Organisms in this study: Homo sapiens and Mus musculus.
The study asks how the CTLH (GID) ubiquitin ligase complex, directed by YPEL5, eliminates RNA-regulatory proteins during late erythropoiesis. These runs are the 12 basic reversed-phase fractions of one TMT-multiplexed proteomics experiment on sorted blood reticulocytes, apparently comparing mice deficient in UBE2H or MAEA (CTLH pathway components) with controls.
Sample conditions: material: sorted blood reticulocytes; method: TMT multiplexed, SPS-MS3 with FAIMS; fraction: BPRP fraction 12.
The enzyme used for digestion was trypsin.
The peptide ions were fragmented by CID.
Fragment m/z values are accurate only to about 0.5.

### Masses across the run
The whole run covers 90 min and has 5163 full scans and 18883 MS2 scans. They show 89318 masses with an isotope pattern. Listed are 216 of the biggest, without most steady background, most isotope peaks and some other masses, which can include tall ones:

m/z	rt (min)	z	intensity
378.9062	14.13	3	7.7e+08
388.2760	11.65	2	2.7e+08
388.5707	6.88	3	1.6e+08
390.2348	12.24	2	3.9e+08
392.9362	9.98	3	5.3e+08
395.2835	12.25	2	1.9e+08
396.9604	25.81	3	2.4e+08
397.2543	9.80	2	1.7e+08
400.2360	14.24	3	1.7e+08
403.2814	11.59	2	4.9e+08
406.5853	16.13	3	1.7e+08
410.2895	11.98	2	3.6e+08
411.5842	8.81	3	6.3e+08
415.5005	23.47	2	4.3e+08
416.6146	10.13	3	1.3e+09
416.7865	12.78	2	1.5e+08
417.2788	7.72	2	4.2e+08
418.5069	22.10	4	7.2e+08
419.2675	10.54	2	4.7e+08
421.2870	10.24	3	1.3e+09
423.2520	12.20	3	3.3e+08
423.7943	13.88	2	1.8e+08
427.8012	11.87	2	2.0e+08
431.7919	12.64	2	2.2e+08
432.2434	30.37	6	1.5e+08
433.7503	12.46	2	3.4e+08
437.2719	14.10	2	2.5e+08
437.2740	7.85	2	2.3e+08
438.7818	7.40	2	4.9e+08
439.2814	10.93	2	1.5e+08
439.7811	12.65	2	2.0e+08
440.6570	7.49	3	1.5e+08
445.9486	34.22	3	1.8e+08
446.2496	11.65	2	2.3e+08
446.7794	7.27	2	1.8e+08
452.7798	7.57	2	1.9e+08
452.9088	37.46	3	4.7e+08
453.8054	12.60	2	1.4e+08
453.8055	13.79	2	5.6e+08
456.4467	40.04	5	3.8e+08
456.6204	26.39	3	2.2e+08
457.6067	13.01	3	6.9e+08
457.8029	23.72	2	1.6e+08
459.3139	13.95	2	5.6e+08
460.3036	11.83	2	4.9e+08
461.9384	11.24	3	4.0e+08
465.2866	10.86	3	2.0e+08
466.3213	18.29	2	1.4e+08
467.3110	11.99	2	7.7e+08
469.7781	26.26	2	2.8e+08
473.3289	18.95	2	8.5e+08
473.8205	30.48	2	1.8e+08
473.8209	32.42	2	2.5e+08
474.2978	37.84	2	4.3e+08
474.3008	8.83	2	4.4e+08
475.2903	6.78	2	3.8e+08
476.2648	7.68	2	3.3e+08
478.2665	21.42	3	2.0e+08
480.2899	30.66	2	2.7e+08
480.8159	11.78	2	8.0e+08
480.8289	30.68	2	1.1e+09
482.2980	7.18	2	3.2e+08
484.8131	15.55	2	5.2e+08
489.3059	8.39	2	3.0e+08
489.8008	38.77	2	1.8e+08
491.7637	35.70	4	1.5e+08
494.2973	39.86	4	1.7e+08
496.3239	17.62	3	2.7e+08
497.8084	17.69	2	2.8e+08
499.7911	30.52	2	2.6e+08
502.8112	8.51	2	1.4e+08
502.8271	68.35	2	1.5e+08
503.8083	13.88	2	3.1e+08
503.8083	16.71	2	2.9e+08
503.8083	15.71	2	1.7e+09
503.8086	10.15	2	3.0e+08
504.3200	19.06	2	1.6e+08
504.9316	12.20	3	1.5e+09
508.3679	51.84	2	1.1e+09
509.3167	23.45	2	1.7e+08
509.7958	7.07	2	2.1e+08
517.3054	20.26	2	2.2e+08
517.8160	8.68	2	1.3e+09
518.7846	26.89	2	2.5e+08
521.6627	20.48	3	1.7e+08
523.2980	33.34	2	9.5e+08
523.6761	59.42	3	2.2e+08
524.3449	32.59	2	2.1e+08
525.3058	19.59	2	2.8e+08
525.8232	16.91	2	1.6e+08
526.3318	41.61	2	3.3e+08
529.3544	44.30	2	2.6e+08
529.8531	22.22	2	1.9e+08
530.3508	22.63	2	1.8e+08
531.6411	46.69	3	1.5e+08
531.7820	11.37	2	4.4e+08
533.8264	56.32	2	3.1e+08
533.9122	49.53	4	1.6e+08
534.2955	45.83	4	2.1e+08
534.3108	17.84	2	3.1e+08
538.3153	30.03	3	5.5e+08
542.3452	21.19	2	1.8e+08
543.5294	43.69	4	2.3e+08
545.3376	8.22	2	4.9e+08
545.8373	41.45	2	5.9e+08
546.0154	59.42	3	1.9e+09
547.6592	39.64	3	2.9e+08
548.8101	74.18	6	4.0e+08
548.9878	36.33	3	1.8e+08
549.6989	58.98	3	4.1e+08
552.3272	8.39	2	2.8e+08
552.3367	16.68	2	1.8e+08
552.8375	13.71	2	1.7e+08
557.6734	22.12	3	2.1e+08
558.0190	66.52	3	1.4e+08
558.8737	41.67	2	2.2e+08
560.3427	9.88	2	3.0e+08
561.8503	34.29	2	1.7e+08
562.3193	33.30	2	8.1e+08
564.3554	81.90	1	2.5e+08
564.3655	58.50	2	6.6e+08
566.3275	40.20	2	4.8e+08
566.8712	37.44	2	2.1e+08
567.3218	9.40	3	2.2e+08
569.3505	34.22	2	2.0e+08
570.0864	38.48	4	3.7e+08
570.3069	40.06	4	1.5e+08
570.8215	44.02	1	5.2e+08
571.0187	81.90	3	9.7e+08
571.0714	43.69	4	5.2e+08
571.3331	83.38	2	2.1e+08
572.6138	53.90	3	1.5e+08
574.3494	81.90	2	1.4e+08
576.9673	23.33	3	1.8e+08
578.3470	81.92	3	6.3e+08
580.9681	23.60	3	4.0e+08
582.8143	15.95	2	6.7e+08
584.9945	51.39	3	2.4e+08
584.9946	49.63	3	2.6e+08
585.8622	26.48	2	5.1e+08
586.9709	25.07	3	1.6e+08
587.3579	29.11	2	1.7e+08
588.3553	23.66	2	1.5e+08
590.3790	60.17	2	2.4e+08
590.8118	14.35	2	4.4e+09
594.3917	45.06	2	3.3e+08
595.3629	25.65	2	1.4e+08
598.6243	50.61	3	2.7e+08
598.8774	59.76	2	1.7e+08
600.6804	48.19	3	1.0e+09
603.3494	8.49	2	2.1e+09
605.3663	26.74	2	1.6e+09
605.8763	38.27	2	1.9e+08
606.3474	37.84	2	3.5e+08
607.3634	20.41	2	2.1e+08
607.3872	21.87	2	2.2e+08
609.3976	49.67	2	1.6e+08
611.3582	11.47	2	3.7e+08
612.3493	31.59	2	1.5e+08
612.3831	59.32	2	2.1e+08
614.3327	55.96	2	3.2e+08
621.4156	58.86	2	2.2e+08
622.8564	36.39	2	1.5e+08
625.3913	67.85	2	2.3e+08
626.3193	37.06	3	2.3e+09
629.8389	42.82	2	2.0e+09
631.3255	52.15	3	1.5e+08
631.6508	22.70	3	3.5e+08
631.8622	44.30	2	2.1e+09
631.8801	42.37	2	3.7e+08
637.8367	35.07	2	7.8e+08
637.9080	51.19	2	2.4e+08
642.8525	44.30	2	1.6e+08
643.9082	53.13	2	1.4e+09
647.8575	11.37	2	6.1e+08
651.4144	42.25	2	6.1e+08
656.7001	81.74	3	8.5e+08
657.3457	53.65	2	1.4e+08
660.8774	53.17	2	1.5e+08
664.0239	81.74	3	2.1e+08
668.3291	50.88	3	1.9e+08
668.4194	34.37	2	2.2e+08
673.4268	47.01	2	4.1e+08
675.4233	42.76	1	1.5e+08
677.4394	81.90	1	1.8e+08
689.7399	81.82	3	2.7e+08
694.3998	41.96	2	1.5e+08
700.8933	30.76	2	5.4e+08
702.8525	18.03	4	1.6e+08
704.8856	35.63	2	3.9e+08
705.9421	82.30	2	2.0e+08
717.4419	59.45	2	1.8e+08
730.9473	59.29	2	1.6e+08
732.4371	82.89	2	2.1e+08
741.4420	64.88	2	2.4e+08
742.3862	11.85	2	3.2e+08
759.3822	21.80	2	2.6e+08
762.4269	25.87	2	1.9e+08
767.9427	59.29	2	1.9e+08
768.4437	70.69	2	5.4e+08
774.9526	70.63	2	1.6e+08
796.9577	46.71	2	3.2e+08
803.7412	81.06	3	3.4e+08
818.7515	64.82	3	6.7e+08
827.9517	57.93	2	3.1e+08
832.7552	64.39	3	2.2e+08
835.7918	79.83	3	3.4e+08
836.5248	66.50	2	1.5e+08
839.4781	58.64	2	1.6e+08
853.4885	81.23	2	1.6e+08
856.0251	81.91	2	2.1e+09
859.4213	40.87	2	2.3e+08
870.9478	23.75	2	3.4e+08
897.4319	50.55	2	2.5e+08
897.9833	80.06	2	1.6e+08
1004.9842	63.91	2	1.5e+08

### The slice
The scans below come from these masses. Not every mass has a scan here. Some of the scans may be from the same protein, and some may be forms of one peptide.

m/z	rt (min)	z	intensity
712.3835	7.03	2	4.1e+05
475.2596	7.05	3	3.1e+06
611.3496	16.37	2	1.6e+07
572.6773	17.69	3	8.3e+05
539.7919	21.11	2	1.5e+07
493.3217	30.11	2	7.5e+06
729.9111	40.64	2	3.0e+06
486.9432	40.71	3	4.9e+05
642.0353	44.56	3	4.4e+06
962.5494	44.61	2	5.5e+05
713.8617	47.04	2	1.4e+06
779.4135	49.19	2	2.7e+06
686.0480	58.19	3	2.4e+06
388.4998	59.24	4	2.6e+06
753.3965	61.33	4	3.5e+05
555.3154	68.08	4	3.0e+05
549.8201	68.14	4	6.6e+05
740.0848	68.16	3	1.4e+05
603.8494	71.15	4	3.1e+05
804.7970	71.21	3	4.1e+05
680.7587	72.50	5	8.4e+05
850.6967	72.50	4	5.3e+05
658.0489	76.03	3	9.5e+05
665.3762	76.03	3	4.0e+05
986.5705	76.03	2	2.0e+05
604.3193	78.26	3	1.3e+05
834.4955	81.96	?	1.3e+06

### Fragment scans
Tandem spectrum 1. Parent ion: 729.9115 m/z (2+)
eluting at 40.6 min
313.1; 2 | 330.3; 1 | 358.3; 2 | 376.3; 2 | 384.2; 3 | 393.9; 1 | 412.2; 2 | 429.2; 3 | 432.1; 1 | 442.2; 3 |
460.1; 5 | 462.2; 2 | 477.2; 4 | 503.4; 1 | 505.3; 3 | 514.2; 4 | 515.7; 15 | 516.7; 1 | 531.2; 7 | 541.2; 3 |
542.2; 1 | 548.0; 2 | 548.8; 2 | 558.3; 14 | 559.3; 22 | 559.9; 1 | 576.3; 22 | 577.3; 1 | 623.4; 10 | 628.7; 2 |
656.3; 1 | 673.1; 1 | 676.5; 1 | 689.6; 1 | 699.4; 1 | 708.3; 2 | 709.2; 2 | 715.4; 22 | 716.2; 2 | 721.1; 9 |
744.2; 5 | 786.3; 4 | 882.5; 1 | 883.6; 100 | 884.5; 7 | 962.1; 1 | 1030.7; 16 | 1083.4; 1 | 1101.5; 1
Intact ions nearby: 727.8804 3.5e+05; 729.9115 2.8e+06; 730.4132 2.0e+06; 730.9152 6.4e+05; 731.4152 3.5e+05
Ion assignments: 376.3 = y1; 429.2 = b5; 442.2 = y6++; 505.3 = y2; 515.7 = y7++; 558.3 = b6-H2O; 559.3 = b6-NH3; 576.3 = b6; 577.3 = b6 M+1; 623.4 = y10++; 715.4 = y4; 716.2 = y4 M+1; 721.1 = p-H2O++; 744.2 = b8; 786.3 = y5; 883.6 = y6; 884.5 = y6 M+1; 1030.7 = y7
Best candidate: VNSGAFPAPIEK(+229.16)
Probability correct: 99%

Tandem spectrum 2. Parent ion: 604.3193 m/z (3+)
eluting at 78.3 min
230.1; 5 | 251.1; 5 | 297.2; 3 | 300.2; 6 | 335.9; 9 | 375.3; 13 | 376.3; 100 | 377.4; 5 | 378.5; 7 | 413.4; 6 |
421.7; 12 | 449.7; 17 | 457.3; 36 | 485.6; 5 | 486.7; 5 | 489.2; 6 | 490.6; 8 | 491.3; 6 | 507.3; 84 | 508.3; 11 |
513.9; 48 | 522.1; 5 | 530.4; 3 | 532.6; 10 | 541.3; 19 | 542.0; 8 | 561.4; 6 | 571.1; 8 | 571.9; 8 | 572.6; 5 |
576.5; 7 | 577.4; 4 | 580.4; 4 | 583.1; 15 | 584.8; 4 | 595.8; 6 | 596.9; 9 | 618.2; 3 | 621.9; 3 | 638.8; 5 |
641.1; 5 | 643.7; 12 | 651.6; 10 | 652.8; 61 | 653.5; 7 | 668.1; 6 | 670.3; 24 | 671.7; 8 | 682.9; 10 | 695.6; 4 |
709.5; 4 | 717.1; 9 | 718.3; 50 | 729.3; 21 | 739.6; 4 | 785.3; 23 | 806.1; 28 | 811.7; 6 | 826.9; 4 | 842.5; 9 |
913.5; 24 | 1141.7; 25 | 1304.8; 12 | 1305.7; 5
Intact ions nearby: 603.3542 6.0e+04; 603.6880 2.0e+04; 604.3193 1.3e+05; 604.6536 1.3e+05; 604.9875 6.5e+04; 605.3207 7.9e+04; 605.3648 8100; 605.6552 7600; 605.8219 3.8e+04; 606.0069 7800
Ion assignments: 335.9 = y3++; 376.3 = y1; 377.4 = y1 M+1; 421.7 = b8++; 449.7 = y5++; 457.3 = b9++; 489.2 = y2-H2O; 507.3 = y2; 508.3 = y2 M+1; 513.9 = b10++; 530.4 = b5; 542.0 = y7++; 596.9 = y8-H2O++; 643.7 = b12-H2O++; 652.8 = b12++; 670.3 = y3; 709.5 = b13-H2O++; 718.3 = b13++; 729.3 = b7; 785.3 = y4; 806.1 = y12++; 842.5 = b8; 913.5 = b9; 1141.7 = b11
Best candidate: TVEEAAQLALDYMK(+229.16)
Probability correct: 99%

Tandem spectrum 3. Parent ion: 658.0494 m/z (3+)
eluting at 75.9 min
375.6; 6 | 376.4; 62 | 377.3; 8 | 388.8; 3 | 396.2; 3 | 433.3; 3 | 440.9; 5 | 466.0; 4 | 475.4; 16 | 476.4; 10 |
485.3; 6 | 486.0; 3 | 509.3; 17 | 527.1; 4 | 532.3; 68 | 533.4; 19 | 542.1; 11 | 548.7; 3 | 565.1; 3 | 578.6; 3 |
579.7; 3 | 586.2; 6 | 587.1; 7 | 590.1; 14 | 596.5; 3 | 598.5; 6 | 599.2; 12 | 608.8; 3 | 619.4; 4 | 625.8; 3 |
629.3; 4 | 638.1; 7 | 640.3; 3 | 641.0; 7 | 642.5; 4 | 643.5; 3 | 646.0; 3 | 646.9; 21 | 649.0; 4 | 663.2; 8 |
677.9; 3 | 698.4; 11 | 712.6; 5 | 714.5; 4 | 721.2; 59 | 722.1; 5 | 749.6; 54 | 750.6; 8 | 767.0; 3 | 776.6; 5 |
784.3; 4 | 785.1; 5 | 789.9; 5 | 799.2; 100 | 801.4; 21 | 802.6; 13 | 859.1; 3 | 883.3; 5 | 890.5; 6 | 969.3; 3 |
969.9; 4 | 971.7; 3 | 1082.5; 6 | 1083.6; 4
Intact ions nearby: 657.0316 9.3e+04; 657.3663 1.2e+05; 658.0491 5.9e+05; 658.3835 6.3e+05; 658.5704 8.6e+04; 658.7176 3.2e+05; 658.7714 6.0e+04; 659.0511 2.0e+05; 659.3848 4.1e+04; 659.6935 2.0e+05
Ion assignments: 376.4 = y1; 377.3 = y1 M+1; 475.4 = y2; 532.3 = y3; 533.4 = y3 M+1; 542.1 = b10++; 590.1 = b11-H2O++; 599.2 = b11++; 663.2 = y4; 714.5 = b6; 721.2 = b13++; 749.6 = b14++; 799.2 = b15++; 801.4 = b7; 890.5 = y6; 1082.5 = b10; 1083.6 = b10 M+1
Best candidate: (+229.16)-GGLEAGSPAINLMGVK(+229.16)
Probability correct: 99%

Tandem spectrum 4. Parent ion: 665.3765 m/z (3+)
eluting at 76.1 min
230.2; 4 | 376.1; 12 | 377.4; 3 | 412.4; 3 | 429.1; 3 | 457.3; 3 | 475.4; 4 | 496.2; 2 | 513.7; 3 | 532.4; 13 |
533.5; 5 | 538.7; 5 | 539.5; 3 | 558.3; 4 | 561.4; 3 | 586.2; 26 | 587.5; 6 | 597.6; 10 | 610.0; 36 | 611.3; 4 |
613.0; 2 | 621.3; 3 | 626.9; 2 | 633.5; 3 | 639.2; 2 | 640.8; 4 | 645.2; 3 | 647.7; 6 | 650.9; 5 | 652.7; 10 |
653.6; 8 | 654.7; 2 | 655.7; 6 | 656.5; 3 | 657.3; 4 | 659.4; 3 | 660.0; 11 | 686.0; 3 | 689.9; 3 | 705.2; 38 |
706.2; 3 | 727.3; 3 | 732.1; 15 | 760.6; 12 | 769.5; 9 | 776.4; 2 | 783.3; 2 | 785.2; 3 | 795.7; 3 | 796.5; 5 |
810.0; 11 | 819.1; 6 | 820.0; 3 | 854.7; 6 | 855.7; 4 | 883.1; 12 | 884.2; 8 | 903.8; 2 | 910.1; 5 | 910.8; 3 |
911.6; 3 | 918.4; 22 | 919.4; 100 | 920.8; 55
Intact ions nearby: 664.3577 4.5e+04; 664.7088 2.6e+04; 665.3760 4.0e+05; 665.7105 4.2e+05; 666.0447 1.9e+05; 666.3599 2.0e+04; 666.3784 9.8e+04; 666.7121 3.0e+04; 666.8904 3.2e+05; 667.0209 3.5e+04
Ion assignments: -
Best candidate: unassigned

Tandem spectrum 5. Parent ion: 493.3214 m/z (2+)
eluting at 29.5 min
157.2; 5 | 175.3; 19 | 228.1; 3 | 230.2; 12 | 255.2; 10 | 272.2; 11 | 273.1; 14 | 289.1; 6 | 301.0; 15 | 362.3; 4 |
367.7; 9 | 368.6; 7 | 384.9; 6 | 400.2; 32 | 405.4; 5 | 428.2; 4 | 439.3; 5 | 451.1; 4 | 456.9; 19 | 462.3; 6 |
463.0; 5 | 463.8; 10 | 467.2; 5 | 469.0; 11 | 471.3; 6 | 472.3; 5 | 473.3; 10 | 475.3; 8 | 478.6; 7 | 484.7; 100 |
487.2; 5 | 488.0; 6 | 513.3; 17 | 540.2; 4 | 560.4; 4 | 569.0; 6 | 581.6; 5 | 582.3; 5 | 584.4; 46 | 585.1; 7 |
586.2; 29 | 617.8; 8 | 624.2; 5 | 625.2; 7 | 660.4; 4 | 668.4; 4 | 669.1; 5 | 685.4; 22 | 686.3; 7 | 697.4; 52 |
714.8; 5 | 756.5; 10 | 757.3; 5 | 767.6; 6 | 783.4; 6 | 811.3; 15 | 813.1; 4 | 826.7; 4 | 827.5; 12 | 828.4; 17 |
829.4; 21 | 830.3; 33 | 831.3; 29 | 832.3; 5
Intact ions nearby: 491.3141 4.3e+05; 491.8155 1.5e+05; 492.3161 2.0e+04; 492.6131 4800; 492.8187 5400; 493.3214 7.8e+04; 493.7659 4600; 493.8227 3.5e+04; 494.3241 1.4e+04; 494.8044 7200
Ion assignments: 157.2 = y1-H2O; 175.3 = y1; 272.2 = y2-NH3; 273.1 = a1; 289.1 = y2; 301.0 = b1; 400.2 = b2; 473.3 = y4; 484.7 = p-H2O++; 513.3 = b3; 584.4 = b4; 586.2 = y5; 668.4 = y6-NH3; 685.4 = y6; 686.3 = y6 M+1; 697.4 = b5; 811.3 = b6
Best candidate: (+229.16)-AVIALNR
Probability correct: 98%

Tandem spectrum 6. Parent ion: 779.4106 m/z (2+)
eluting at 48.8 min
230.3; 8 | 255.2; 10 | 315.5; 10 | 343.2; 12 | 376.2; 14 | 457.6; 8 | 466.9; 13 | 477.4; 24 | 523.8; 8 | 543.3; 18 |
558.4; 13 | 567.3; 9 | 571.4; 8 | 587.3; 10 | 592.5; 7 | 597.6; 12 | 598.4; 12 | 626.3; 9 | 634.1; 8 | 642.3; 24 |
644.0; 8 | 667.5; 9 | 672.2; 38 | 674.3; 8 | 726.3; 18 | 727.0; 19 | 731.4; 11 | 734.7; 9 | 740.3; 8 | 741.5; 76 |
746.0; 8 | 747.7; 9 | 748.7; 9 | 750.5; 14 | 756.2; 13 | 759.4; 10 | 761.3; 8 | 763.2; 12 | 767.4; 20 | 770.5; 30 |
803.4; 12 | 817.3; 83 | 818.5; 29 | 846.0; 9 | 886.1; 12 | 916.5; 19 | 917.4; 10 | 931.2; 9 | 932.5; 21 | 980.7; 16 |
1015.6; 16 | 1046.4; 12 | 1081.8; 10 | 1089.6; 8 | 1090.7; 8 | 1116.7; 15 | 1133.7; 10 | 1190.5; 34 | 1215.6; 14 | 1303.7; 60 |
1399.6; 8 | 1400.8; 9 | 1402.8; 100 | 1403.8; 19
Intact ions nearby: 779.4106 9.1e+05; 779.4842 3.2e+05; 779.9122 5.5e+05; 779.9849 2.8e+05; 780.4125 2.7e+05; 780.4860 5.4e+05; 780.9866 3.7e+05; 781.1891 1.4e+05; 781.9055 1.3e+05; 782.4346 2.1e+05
Ion assignments: 255.2 = y2; 543.3 = b3; 626.3 = y6; 672.2 = b4; 770.5 = p-H2O++; 803.4 = b5; 932.5 = b6; 1015.6 = y9; 1046.4 = b7; 1116.7 = b8-NH3; 1133.7 = b8; 1190.5 = b9; 1303.7 = b10; 1402.8 = b11; 1403.8 = b11 M+1
Best candidate: (+229.16)-TIVEMENSGLVH
Probability correct: 98%

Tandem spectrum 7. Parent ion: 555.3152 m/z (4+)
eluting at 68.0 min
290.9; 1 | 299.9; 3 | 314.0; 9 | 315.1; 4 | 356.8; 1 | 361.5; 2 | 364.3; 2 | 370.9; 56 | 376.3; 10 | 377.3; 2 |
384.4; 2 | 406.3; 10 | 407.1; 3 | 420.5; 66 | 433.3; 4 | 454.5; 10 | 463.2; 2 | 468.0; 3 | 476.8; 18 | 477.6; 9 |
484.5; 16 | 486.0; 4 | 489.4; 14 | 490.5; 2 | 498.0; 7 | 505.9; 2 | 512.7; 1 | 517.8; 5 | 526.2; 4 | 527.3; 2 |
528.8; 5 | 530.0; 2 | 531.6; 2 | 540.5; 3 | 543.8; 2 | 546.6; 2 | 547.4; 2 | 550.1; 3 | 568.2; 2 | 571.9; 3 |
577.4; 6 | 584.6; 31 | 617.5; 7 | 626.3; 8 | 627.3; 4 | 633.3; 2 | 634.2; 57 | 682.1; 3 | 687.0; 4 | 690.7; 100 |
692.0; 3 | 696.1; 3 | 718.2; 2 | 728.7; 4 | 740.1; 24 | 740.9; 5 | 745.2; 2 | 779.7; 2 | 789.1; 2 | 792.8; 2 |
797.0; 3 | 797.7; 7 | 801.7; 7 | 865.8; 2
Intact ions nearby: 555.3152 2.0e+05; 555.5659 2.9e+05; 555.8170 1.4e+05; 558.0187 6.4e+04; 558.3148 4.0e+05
Ion assignments: 314.0 = b3++; 370.9 = b4++; 376.3 = y1; 377.3 = y1 M+1; 420.5 = b5++; 476.8 = b6++; 489.4 = y2; 490.5 = y2 M+1; 584.6 = y8++; 617.5 = y3; 626.3 = b3; 627.3 = b3 M+1; 634.2 = y9++; 687.0 = b10++; 690.7 = y10++; 740.1 = y11++; 797.0 = y12++
Best candidate: (+229.16)-MQHNVLVAEVTQQLK(+229.16) and a sodium ion in place of a proton (+21.982 Da), position not fixed by the fragments
Probability correct: 90%

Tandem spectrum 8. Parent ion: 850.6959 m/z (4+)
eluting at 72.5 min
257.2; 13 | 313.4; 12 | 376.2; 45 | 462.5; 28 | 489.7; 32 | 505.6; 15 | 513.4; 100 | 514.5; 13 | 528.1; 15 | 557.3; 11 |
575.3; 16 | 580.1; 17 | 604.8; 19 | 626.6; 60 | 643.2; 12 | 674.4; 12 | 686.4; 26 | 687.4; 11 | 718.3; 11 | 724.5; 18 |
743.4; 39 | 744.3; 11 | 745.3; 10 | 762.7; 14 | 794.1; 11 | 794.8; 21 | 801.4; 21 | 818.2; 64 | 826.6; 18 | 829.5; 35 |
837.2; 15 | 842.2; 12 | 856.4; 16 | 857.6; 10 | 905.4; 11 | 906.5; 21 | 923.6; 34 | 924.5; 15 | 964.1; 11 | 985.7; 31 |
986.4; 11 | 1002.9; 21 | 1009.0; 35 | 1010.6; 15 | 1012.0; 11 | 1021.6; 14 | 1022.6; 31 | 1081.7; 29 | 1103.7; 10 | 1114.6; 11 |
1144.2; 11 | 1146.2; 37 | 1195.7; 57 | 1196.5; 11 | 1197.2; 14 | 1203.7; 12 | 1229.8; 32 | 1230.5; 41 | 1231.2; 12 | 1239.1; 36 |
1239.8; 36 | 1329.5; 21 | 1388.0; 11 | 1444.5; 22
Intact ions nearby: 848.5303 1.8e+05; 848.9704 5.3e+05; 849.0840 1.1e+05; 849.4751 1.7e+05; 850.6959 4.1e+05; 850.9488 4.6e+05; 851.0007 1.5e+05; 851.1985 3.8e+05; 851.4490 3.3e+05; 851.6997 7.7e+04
Ion assignments: 257.2 = y2++; 376.2 = y1; 462.5 = y6++; 513.4 = y2; 514.5 = y2 M+1; 557.3 = b3; 604.8 = y12+++; 626.6 = y3; 643.2 = y13+++; 686.4 = b4; 687.4 = b4 M+1; 724.5 = y15+++; 743.4 = b5; 744.3 = b5 M+1; 794.8 = b12++; 826.6 = y5; 856.4 = b6; 857.6 = b6 M+1; 906.5 = y12++ or y6-NH3; 923.6 = y6; 924.5 = y6 M+1; 964.1 = y13++; 985.7 = b7; 1009.0 = b23+++; 1010.6 = y7; 1021.6 = y14++; 1114.6 = b8; 1146.2 = b16++; 1195.7 = b17++; 1229.8 = b9; 1239.1 = b18++; 1329.5 = y19++ or b20-H2O++; 1388.0 = b21++; 1444.5 = b22++
Best candidate: (+229.16)-LTLEGLEEDEDDDDDK(+229.16)VSPTVLHK(+229.16)
Probability correct: 99%

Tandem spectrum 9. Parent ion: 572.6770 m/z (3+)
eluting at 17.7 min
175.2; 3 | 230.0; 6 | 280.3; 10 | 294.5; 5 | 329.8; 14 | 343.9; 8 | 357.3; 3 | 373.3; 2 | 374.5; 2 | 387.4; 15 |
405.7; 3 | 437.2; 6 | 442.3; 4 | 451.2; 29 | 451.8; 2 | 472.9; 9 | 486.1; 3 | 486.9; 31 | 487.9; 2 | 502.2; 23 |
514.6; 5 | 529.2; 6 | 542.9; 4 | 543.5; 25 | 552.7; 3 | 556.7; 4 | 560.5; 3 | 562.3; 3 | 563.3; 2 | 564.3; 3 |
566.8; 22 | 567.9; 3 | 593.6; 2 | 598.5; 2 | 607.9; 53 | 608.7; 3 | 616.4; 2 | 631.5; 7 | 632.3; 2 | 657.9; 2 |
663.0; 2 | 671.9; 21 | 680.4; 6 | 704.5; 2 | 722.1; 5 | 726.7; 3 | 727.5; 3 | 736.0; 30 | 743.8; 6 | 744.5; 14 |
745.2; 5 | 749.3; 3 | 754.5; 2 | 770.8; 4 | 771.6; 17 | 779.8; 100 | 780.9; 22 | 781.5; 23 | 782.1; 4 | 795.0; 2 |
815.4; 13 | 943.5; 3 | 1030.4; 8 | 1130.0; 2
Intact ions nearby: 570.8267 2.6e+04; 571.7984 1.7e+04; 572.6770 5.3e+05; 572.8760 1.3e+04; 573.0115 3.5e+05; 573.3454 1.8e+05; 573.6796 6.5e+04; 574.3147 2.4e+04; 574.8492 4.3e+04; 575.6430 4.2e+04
Ion assignments: 175.2 = y1; 387.4 = b3++; 451.2 = b4++; 486.9 = b5++; 502.2 = y4; 543.5 = b6++; 566.8 = p-H2O+++; 607.9 = b7++; 671.9 = b8++; 736.0 = b9++; 744.5 = y6; 771.6 = b10++; 815.4 = y7; 943.5 = y8; 1030.4 = y9
Best candidate: (+229.16)-K(+229.16)VSQALEQQAR
Probability correct: 99%

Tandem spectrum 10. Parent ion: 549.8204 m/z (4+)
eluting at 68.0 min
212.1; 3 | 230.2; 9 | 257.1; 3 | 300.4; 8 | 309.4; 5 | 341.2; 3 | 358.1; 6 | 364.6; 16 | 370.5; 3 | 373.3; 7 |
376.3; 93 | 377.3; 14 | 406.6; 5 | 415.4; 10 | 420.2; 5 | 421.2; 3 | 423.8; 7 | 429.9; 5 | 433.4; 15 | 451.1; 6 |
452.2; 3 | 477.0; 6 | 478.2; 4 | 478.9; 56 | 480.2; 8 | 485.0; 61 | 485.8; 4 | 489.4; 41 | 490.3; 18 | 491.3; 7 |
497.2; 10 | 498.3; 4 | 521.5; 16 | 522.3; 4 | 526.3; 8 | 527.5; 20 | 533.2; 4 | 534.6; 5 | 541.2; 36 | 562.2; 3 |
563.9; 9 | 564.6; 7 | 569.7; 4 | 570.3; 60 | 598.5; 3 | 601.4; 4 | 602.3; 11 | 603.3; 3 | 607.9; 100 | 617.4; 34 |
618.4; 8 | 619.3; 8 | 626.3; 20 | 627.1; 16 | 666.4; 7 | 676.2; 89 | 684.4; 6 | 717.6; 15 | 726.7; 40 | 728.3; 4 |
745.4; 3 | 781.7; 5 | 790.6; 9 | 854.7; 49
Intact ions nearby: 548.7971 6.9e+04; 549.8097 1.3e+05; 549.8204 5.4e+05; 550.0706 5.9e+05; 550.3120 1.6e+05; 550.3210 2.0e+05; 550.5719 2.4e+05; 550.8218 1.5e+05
Relative to scan 7, this peptide measures about 21.98 Da lighter. Recurring here: scan 7's b5++, y1, y2 and y3. Moved by the same mass, divided by the ion's charge: that scan's b10++ to 676.2.
Ion assignments: 373.3 = y4++; 376.3 = y1; 377.3 = y1 M+1; 420.2 = b5++; 423.8 = y5++; 489.4 = y2; 490.3 = y2 M+1; 526.3 = b7++; 570.3 = y13+++; 617.4 = y3; 618.4 = y3 M+1; 626.3 = b3 or b9++; 676.2 = b10++; 717.6 = b11-H2O++; 726.7 = b11++; 745.4 = y4; 790.6 = b12++; 854.7 = y13++ or b13++
Best candidate: (+229.16)-MQHNVLVAEVTQQLK(+229.16)
Probability correct: 99%

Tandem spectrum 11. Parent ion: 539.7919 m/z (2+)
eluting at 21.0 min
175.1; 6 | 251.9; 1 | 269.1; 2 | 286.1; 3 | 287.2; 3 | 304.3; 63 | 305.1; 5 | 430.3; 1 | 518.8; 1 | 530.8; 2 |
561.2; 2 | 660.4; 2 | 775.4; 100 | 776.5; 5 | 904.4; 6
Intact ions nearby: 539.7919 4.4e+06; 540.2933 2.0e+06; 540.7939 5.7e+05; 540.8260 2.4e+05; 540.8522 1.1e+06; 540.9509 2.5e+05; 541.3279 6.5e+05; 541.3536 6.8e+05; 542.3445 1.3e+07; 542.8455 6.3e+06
Ion assignments: 175.1 = y1; 286.1 = y2-H2O; 287.2 = y2-NH3; 304.3 = y2; 430.3 = b2; 530.8 = p-H2O++; 561.2 = b3; 660.4 = b4; 775.4 = b5; 776.5 = b5 M+1; 904.4 = b6
Best candidate: (+229.16)-SLMVDER
Probability correct: 98%

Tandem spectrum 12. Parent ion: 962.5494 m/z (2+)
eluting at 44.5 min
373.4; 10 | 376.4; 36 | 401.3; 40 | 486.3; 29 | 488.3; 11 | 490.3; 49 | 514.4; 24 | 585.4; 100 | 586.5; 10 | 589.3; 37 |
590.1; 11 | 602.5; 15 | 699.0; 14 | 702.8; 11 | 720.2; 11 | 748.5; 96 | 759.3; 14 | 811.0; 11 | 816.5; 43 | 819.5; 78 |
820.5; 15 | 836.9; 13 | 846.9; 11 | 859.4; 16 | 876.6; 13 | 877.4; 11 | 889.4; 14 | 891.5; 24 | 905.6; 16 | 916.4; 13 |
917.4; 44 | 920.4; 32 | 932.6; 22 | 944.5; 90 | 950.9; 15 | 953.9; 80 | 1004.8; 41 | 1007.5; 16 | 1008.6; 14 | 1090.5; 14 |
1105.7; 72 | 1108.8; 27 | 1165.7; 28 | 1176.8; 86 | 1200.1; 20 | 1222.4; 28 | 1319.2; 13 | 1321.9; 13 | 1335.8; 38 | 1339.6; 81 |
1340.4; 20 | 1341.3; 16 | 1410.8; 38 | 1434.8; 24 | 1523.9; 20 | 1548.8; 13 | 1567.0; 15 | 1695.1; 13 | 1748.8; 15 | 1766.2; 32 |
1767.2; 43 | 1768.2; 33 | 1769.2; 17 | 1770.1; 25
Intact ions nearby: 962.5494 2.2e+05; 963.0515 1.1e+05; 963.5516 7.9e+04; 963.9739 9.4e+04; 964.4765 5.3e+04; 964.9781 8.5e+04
Ion assignments: 373.4 = a2; 376.4 = y1; 401.3 = b2; 486.3 = a3; 490.3 = y2; 514.4 = b3; 585.4 = b4; 586.5 = b4 M+1; 589.3 = y3; 748.5 = b5; 816.5 = y6; 819.5 = b6; 820.5 = b6 M+1; 917.4 = y7; 920.4 = b7; 953.9 = p-H2O++; 1004.8 = y8; 1007.5 = b8; 1090.5 = b9-H2O; 1105.7 = y9; 1108.8 = b9; 1165.7 = b10; 1176.8 = y10; 1222.4 = b11; 1321.9 = y11-H2O; 1335.8 = b12; 1339.6 = y11; 1410.8 = y12; 1434.8 = b13; 1523.9 = y13; 1548.8 = b14
Best candidate: (+229.16)-GNLAYATSTGGIVNK(+229.16)
Probability correct: 99%

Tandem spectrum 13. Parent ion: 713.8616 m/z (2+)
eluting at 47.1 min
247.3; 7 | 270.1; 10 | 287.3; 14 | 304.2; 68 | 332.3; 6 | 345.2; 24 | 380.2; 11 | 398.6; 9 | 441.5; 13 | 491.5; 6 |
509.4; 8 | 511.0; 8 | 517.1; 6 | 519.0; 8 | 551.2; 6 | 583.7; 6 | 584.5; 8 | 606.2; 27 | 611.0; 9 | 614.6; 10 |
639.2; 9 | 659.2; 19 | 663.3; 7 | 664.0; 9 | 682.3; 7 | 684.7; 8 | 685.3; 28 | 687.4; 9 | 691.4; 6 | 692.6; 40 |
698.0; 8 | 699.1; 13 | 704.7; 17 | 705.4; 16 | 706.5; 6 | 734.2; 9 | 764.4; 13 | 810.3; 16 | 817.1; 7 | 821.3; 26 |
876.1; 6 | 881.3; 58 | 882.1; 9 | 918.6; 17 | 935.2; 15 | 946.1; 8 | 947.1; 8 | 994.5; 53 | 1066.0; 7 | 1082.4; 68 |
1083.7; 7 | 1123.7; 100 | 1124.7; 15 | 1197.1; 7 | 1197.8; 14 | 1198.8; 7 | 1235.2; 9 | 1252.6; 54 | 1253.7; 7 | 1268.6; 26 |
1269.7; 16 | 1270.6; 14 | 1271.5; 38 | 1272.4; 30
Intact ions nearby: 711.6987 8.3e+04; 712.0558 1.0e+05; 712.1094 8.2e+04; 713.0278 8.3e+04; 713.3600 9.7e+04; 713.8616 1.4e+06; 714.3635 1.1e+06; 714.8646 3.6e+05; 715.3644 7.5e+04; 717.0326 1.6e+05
Ion assignments: 304.2 = y2; 345.2 = b1; 606.2 = b3; 663.3 = b4; 704.7 = p-H2O++; 734.2 = b5; 764.4 = y6; 821.3 = y7; 881.3 = b6; 935.2 = y8; 994.5 = b7; 1082.4 = y9; 1123.7 = b8; 1124.7 = b8 M+1; 1252.6 = b9; 1253.7 = b9 M+1
Best candidate: (+229.16)-DFNGAFLEER
Probability correct: 99%

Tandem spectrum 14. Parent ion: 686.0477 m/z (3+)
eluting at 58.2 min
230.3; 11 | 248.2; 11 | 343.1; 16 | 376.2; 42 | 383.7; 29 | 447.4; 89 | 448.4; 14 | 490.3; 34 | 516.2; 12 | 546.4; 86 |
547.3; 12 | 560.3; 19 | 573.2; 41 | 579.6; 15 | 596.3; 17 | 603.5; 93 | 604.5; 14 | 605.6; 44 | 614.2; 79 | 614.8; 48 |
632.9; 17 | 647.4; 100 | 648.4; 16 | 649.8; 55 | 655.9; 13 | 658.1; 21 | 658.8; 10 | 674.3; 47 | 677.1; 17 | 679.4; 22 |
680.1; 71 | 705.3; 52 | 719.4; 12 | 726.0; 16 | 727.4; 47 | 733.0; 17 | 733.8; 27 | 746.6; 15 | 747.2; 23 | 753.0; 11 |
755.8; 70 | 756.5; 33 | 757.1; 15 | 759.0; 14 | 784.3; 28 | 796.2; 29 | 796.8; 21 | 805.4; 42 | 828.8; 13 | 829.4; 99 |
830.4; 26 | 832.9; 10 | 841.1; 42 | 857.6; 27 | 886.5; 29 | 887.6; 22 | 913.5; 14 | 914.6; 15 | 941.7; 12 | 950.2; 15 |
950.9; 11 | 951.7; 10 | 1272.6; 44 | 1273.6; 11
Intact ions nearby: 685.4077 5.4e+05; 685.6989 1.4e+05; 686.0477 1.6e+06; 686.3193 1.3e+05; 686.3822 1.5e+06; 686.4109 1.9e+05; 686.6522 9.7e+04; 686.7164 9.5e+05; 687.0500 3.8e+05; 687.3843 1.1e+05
Ion assignments: 343.1 = b1; 376.2 = y1; 447.4 = y2; 448.4 = y2 M+1; 490.3 = b2; 546.4 = y3; 547.3 = y3 M+1; 603.5 = b3; 604.5 = b3 M+1; 614.2 = y9++; 647.4 = y4; 648.4 = y4 M+1; 680.1 = p-H2O+++; 705.3 = b10++; 727.4 = y11++; 755.8 = b11++; 784.3 = y12++ or y5; 805.4 = b12++; 829.4 = b5; 830.4 = b5 M+1; 841.1 = b13++; 857.6 = y13++; 886.5 = b6; 913.5 = y6; 1272.6 = b9; 1273.6 = b9 M+1
Best candidate: (+229.16)-LFLPEGPC(+57.02)EHTVAK(+229.16)
Probability correct: 99%

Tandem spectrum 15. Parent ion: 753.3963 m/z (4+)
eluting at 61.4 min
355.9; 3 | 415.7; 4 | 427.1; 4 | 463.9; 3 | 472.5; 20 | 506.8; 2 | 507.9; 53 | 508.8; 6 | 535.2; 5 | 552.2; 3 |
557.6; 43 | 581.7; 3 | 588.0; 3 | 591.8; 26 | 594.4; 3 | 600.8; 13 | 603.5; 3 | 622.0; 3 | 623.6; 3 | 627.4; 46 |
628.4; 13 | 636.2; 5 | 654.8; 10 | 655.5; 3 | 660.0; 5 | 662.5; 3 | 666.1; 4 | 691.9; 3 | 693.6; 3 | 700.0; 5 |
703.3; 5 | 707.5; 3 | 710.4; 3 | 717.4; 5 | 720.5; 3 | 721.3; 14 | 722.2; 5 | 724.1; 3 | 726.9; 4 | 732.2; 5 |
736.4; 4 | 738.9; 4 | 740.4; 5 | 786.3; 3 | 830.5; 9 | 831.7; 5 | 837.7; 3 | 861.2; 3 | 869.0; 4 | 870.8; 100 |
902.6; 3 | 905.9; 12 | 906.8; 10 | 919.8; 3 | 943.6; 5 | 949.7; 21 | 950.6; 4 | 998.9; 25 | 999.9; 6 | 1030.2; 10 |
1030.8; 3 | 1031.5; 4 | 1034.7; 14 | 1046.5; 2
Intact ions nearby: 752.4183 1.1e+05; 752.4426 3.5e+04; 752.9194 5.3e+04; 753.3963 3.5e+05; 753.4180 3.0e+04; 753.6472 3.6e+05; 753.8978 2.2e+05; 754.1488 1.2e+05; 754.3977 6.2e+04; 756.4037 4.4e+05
Ion assignments: 472.5 = b7++; 507.9 = b8++; 557.6 = b9++; 600.8 = b10++; 717.4 = b5; 721.3 = y13-H2O++ or y13-NH3++; 830.5 = b6; 870.8 = y16++; 905.9 = y17++; 943.6 = b7; 949.7 = y18++; 998.9 = y19++; 1034.7 = y20++
Best candidate: (+229.16)-ETGAELLAVSAPALQGSRPGETEENVR
Probability correct: 90%

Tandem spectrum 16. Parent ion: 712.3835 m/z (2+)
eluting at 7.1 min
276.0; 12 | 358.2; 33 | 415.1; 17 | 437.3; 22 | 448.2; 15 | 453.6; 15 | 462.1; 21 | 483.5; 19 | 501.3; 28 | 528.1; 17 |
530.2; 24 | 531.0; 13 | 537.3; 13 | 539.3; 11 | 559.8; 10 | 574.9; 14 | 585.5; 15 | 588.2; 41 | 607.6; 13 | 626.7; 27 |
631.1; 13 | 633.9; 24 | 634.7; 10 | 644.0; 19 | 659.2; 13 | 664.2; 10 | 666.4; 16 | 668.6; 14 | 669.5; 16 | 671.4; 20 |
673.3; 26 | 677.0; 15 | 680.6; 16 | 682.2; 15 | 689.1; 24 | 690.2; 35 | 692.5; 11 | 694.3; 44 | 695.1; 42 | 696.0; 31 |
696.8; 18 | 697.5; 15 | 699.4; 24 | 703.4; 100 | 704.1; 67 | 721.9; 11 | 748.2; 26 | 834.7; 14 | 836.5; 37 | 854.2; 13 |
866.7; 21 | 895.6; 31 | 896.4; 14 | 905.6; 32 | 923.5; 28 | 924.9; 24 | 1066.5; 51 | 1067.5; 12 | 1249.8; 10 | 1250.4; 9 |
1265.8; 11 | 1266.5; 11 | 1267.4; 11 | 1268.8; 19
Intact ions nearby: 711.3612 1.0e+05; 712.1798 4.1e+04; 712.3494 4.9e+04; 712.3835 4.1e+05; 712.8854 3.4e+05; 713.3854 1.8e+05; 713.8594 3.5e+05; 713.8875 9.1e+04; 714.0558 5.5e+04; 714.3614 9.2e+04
Ion assignments: 358.2 = b1; 501.3 = y5; 585.5 = b4; 588.2 = y6; 671.4 = a5; 699.4 = b5; 703.4 = p-H2O++; 836.5 = b6; 896.4 = y9; 905.6 = b7-H2O; 923.5 = b7; 1066.5 = y11; 1067.5 = y11 M+1; 1249.8 = b11
Best candidate: (+229.16)-QGLGNHSPGATR
Probability correct: 99%

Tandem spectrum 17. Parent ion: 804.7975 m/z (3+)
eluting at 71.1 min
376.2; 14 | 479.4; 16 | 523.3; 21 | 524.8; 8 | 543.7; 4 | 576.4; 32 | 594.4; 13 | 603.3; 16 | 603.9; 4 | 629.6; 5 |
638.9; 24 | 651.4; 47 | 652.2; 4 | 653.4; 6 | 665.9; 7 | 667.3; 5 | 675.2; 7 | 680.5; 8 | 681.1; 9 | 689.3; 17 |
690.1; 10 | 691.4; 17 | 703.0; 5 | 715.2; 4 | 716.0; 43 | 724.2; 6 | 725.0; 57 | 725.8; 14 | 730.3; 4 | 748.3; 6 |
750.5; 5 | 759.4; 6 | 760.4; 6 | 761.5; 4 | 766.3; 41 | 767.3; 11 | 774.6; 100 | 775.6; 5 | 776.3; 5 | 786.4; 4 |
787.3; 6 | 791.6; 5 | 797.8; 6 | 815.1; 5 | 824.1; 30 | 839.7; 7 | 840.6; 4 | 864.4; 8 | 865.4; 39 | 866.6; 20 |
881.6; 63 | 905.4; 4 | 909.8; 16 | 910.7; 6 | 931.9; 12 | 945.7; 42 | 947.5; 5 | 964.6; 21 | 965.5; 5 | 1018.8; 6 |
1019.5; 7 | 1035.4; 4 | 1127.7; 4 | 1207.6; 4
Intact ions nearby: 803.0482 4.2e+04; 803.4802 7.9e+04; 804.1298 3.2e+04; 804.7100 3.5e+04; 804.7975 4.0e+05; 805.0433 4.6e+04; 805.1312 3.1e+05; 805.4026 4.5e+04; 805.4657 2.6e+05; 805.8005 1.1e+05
Ion assignments: 376.2 = y1; 479.4 = b5++; 523.3 = y2; 576.4 = y3-H2O; 594.4 = y3; 603.3 = b7++; 638.9 = b8++; 651.4 = y4; 652.2 = y4 M+1; 689.3 = b9++; 716.0 = b10-H2O++; 725.0 = b10++; 766.3 = y5; 767.3 = y5 M+1; 774.6 = b11++; 824.1 = b12++; 865.4 = y6; 866.6 = y6 M+1; 881.6 = b13++; 909.8 = b14++; 945.7 = b15++; 947.5 = y7-NH3; 964.6 = y7; 965.5 = y7 M+1
Best candidate: (+229.16)-K(+229.16)SAPDFTATAVVDGAFK(+229.16)
Probability correct: 99%

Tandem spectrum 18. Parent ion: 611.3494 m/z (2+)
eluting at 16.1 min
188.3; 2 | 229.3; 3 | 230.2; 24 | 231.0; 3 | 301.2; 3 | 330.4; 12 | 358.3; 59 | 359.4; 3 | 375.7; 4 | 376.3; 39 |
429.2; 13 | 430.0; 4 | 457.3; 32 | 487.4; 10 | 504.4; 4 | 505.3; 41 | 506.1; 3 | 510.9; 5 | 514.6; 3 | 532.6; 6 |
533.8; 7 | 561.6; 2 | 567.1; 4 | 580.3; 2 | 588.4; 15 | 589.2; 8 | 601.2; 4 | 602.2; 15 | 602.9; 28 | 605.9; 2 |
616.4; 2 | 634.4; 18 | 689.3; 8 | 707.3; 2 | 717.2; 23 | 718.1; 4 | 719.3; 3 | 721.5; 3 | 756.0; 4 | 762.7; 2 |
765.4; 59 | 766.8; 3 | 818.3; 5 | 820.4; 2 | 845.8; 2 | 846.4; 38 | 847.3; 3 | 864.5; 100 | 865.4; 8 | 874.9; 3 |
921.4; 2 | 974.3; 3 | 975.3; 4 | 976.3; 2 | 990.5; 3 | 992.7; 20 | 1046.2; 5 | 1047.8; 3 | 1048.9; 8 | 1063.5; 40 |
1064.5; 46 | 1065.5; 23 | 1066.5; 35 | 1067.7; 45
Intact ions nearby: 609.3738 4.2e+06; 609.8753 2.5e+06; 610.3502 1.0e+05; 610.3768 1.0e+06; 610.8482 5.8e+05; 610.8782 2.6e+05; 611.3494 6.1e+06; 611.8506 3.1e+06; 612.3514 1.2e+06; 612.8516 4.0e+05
Ion assignments: 301.2 = b1; 358.3 = b2; 359.4 = b2 M+1; 376.3 = y1; 429.2 = a3; 457.3 = b3; 505.3 = y2; 588.4 = b4; 589.2 = b4 M+1; 602.2 = p-H2O++; 616.4 = y3-H2O; 634.4 = y3; 717.2 = b5; 718.1 = b5 M+1; 765.4 = y4; 846.4 = b6; 847.3 = b6 M+1; 864.5 = y5; 865.4 = y5 M+1; 921.4 = y6
Best candidate: (+229.16)-AGVMEEK(+229.16)
Probability correct: 60%
Other possibilities: (+229.16)-AGVEMEK(+229.16), probability 15%; something else, probability 25%

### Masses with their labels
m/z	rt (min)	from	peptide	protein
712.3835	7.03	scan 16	(+229.16)-QGLGNHSPGATR	Apbb1ip
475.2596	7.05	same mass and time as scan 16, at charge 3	(+229.16)-QGLGNHSPGATR	Apbb1ip
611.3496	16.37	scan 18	(+229.16)-AGVMEEK(+229.16) (uncertain)	-
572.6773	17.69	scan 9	(+229.16)-K(+229.16)VSQALEQQAR	Bst2
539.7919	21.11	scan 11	(+229.16)-SLMVDER	Apbb1ip
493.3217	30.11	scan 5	(+229.16)-AVIALNR	Gpcpd1
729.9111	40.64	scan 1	VNSGAFPAPIEK(+229.16)	-
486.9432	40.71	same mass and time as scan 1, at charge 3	VNSGAFPAPIEK(+229.16)	-
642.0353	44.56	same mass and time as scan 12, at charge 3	(+229.16)-GNLAYATSTGGIVNK(+229.16)	Asrgl1
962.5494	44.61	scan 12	(+229.16)-GNLAYATSTGGIVNK(+229.16)	Asrgl1
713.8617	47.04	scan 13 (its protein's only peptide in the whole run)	(+229.16)-DFNGAFLEER	Usp16 (rests on one peptide)
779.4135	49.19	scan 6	(+229.16)-TIVEMENSGLVH	Cul3
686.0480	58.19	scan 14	(+229.16)-LFLPEGPC(+57.02)EHTVAK(+229.16)	Skic2
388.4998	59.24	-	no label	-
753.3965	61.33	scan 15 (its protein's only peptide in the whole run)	(+229.16)-ETGAELLAVSAPALQGSRPGETEENVR	Afg2b (rests on one peptide)
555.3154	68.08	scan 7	(+229.16)-MQHNVLVAEVTQQLK(+229.16) plus a sodium ion in place of a proton (+21.982 Da), site not determined	Cul3
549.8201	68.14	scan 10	(+229.16)-MQHNVLVAEVTQQLK(+229.16)	Cul3
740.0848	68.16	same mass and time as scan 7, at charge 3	(+229.16)-MQHNVLVAEVTQQLK(+229.16) plus a sodium ion in place of a proton (+21.982 Da), site not determined	Cul3
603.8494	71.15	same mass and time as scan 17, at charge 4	(+229.16)-K(+229.16)SAPDFTATAVVDGAFK(+229.16)	Prdx2
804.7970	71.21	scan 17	(+229.16)-K(+229.16)SAPDFTATAVVDGAFK(+229.16)	Prdx2
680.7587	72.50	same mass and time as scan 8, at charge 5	(+229.16)-LTLEGLEEDEDDDDDK(+229.16)VSPTVLHK(+229.16)	Gpcpd1
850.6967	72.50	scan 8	(+229.16)-LTLEGLEEDEDDDDDK(+229.16)VSPTVLHK(+229.16)	Gpcpd1
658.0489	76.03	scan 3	(+229.16)-GGLEAGSPAINLMGVK(+229.16)	Parp9
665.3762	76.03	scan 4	no label	-
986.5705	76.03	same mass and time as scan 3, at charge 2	(+229.16)-GGLEAGSPAINLMGVK(+229.16)	Parp9
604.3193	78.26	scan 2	TVEEAAQLALDYMK(+229.16)	Asrgl1
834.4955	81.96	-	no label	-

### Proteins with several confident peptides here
- Scans 2 and 12: 2 peptides of Isoaspartyl peptidase/L-asparaginase (Asrgl1, Q8C0M9). These scans cover residues 195-209 and 260-273 of its 326 residues.
- Scans 5 and 8: 2 peptides of Glycerophosphocholine phosphodiesterase GPCPD1 (Gpcpd1, Q8C0L9). These scans cover residues 54-60 and 161-184 of its 675 residues.
- Scans 6, 7 and 10: 2 peptides of Cullin-3 (Cul3, Q9JLV5). These scans cover residues 275-286 and 717-731 of its 768 residues.
- Scans 11 and 16: 2 peptides of Amyloid beta A4 precursor protein-binding family B member 1-interacting protein (Apbb1ip, Q8R5A3). These scans cover residues 194-200 and 501-512 of its 670 residues.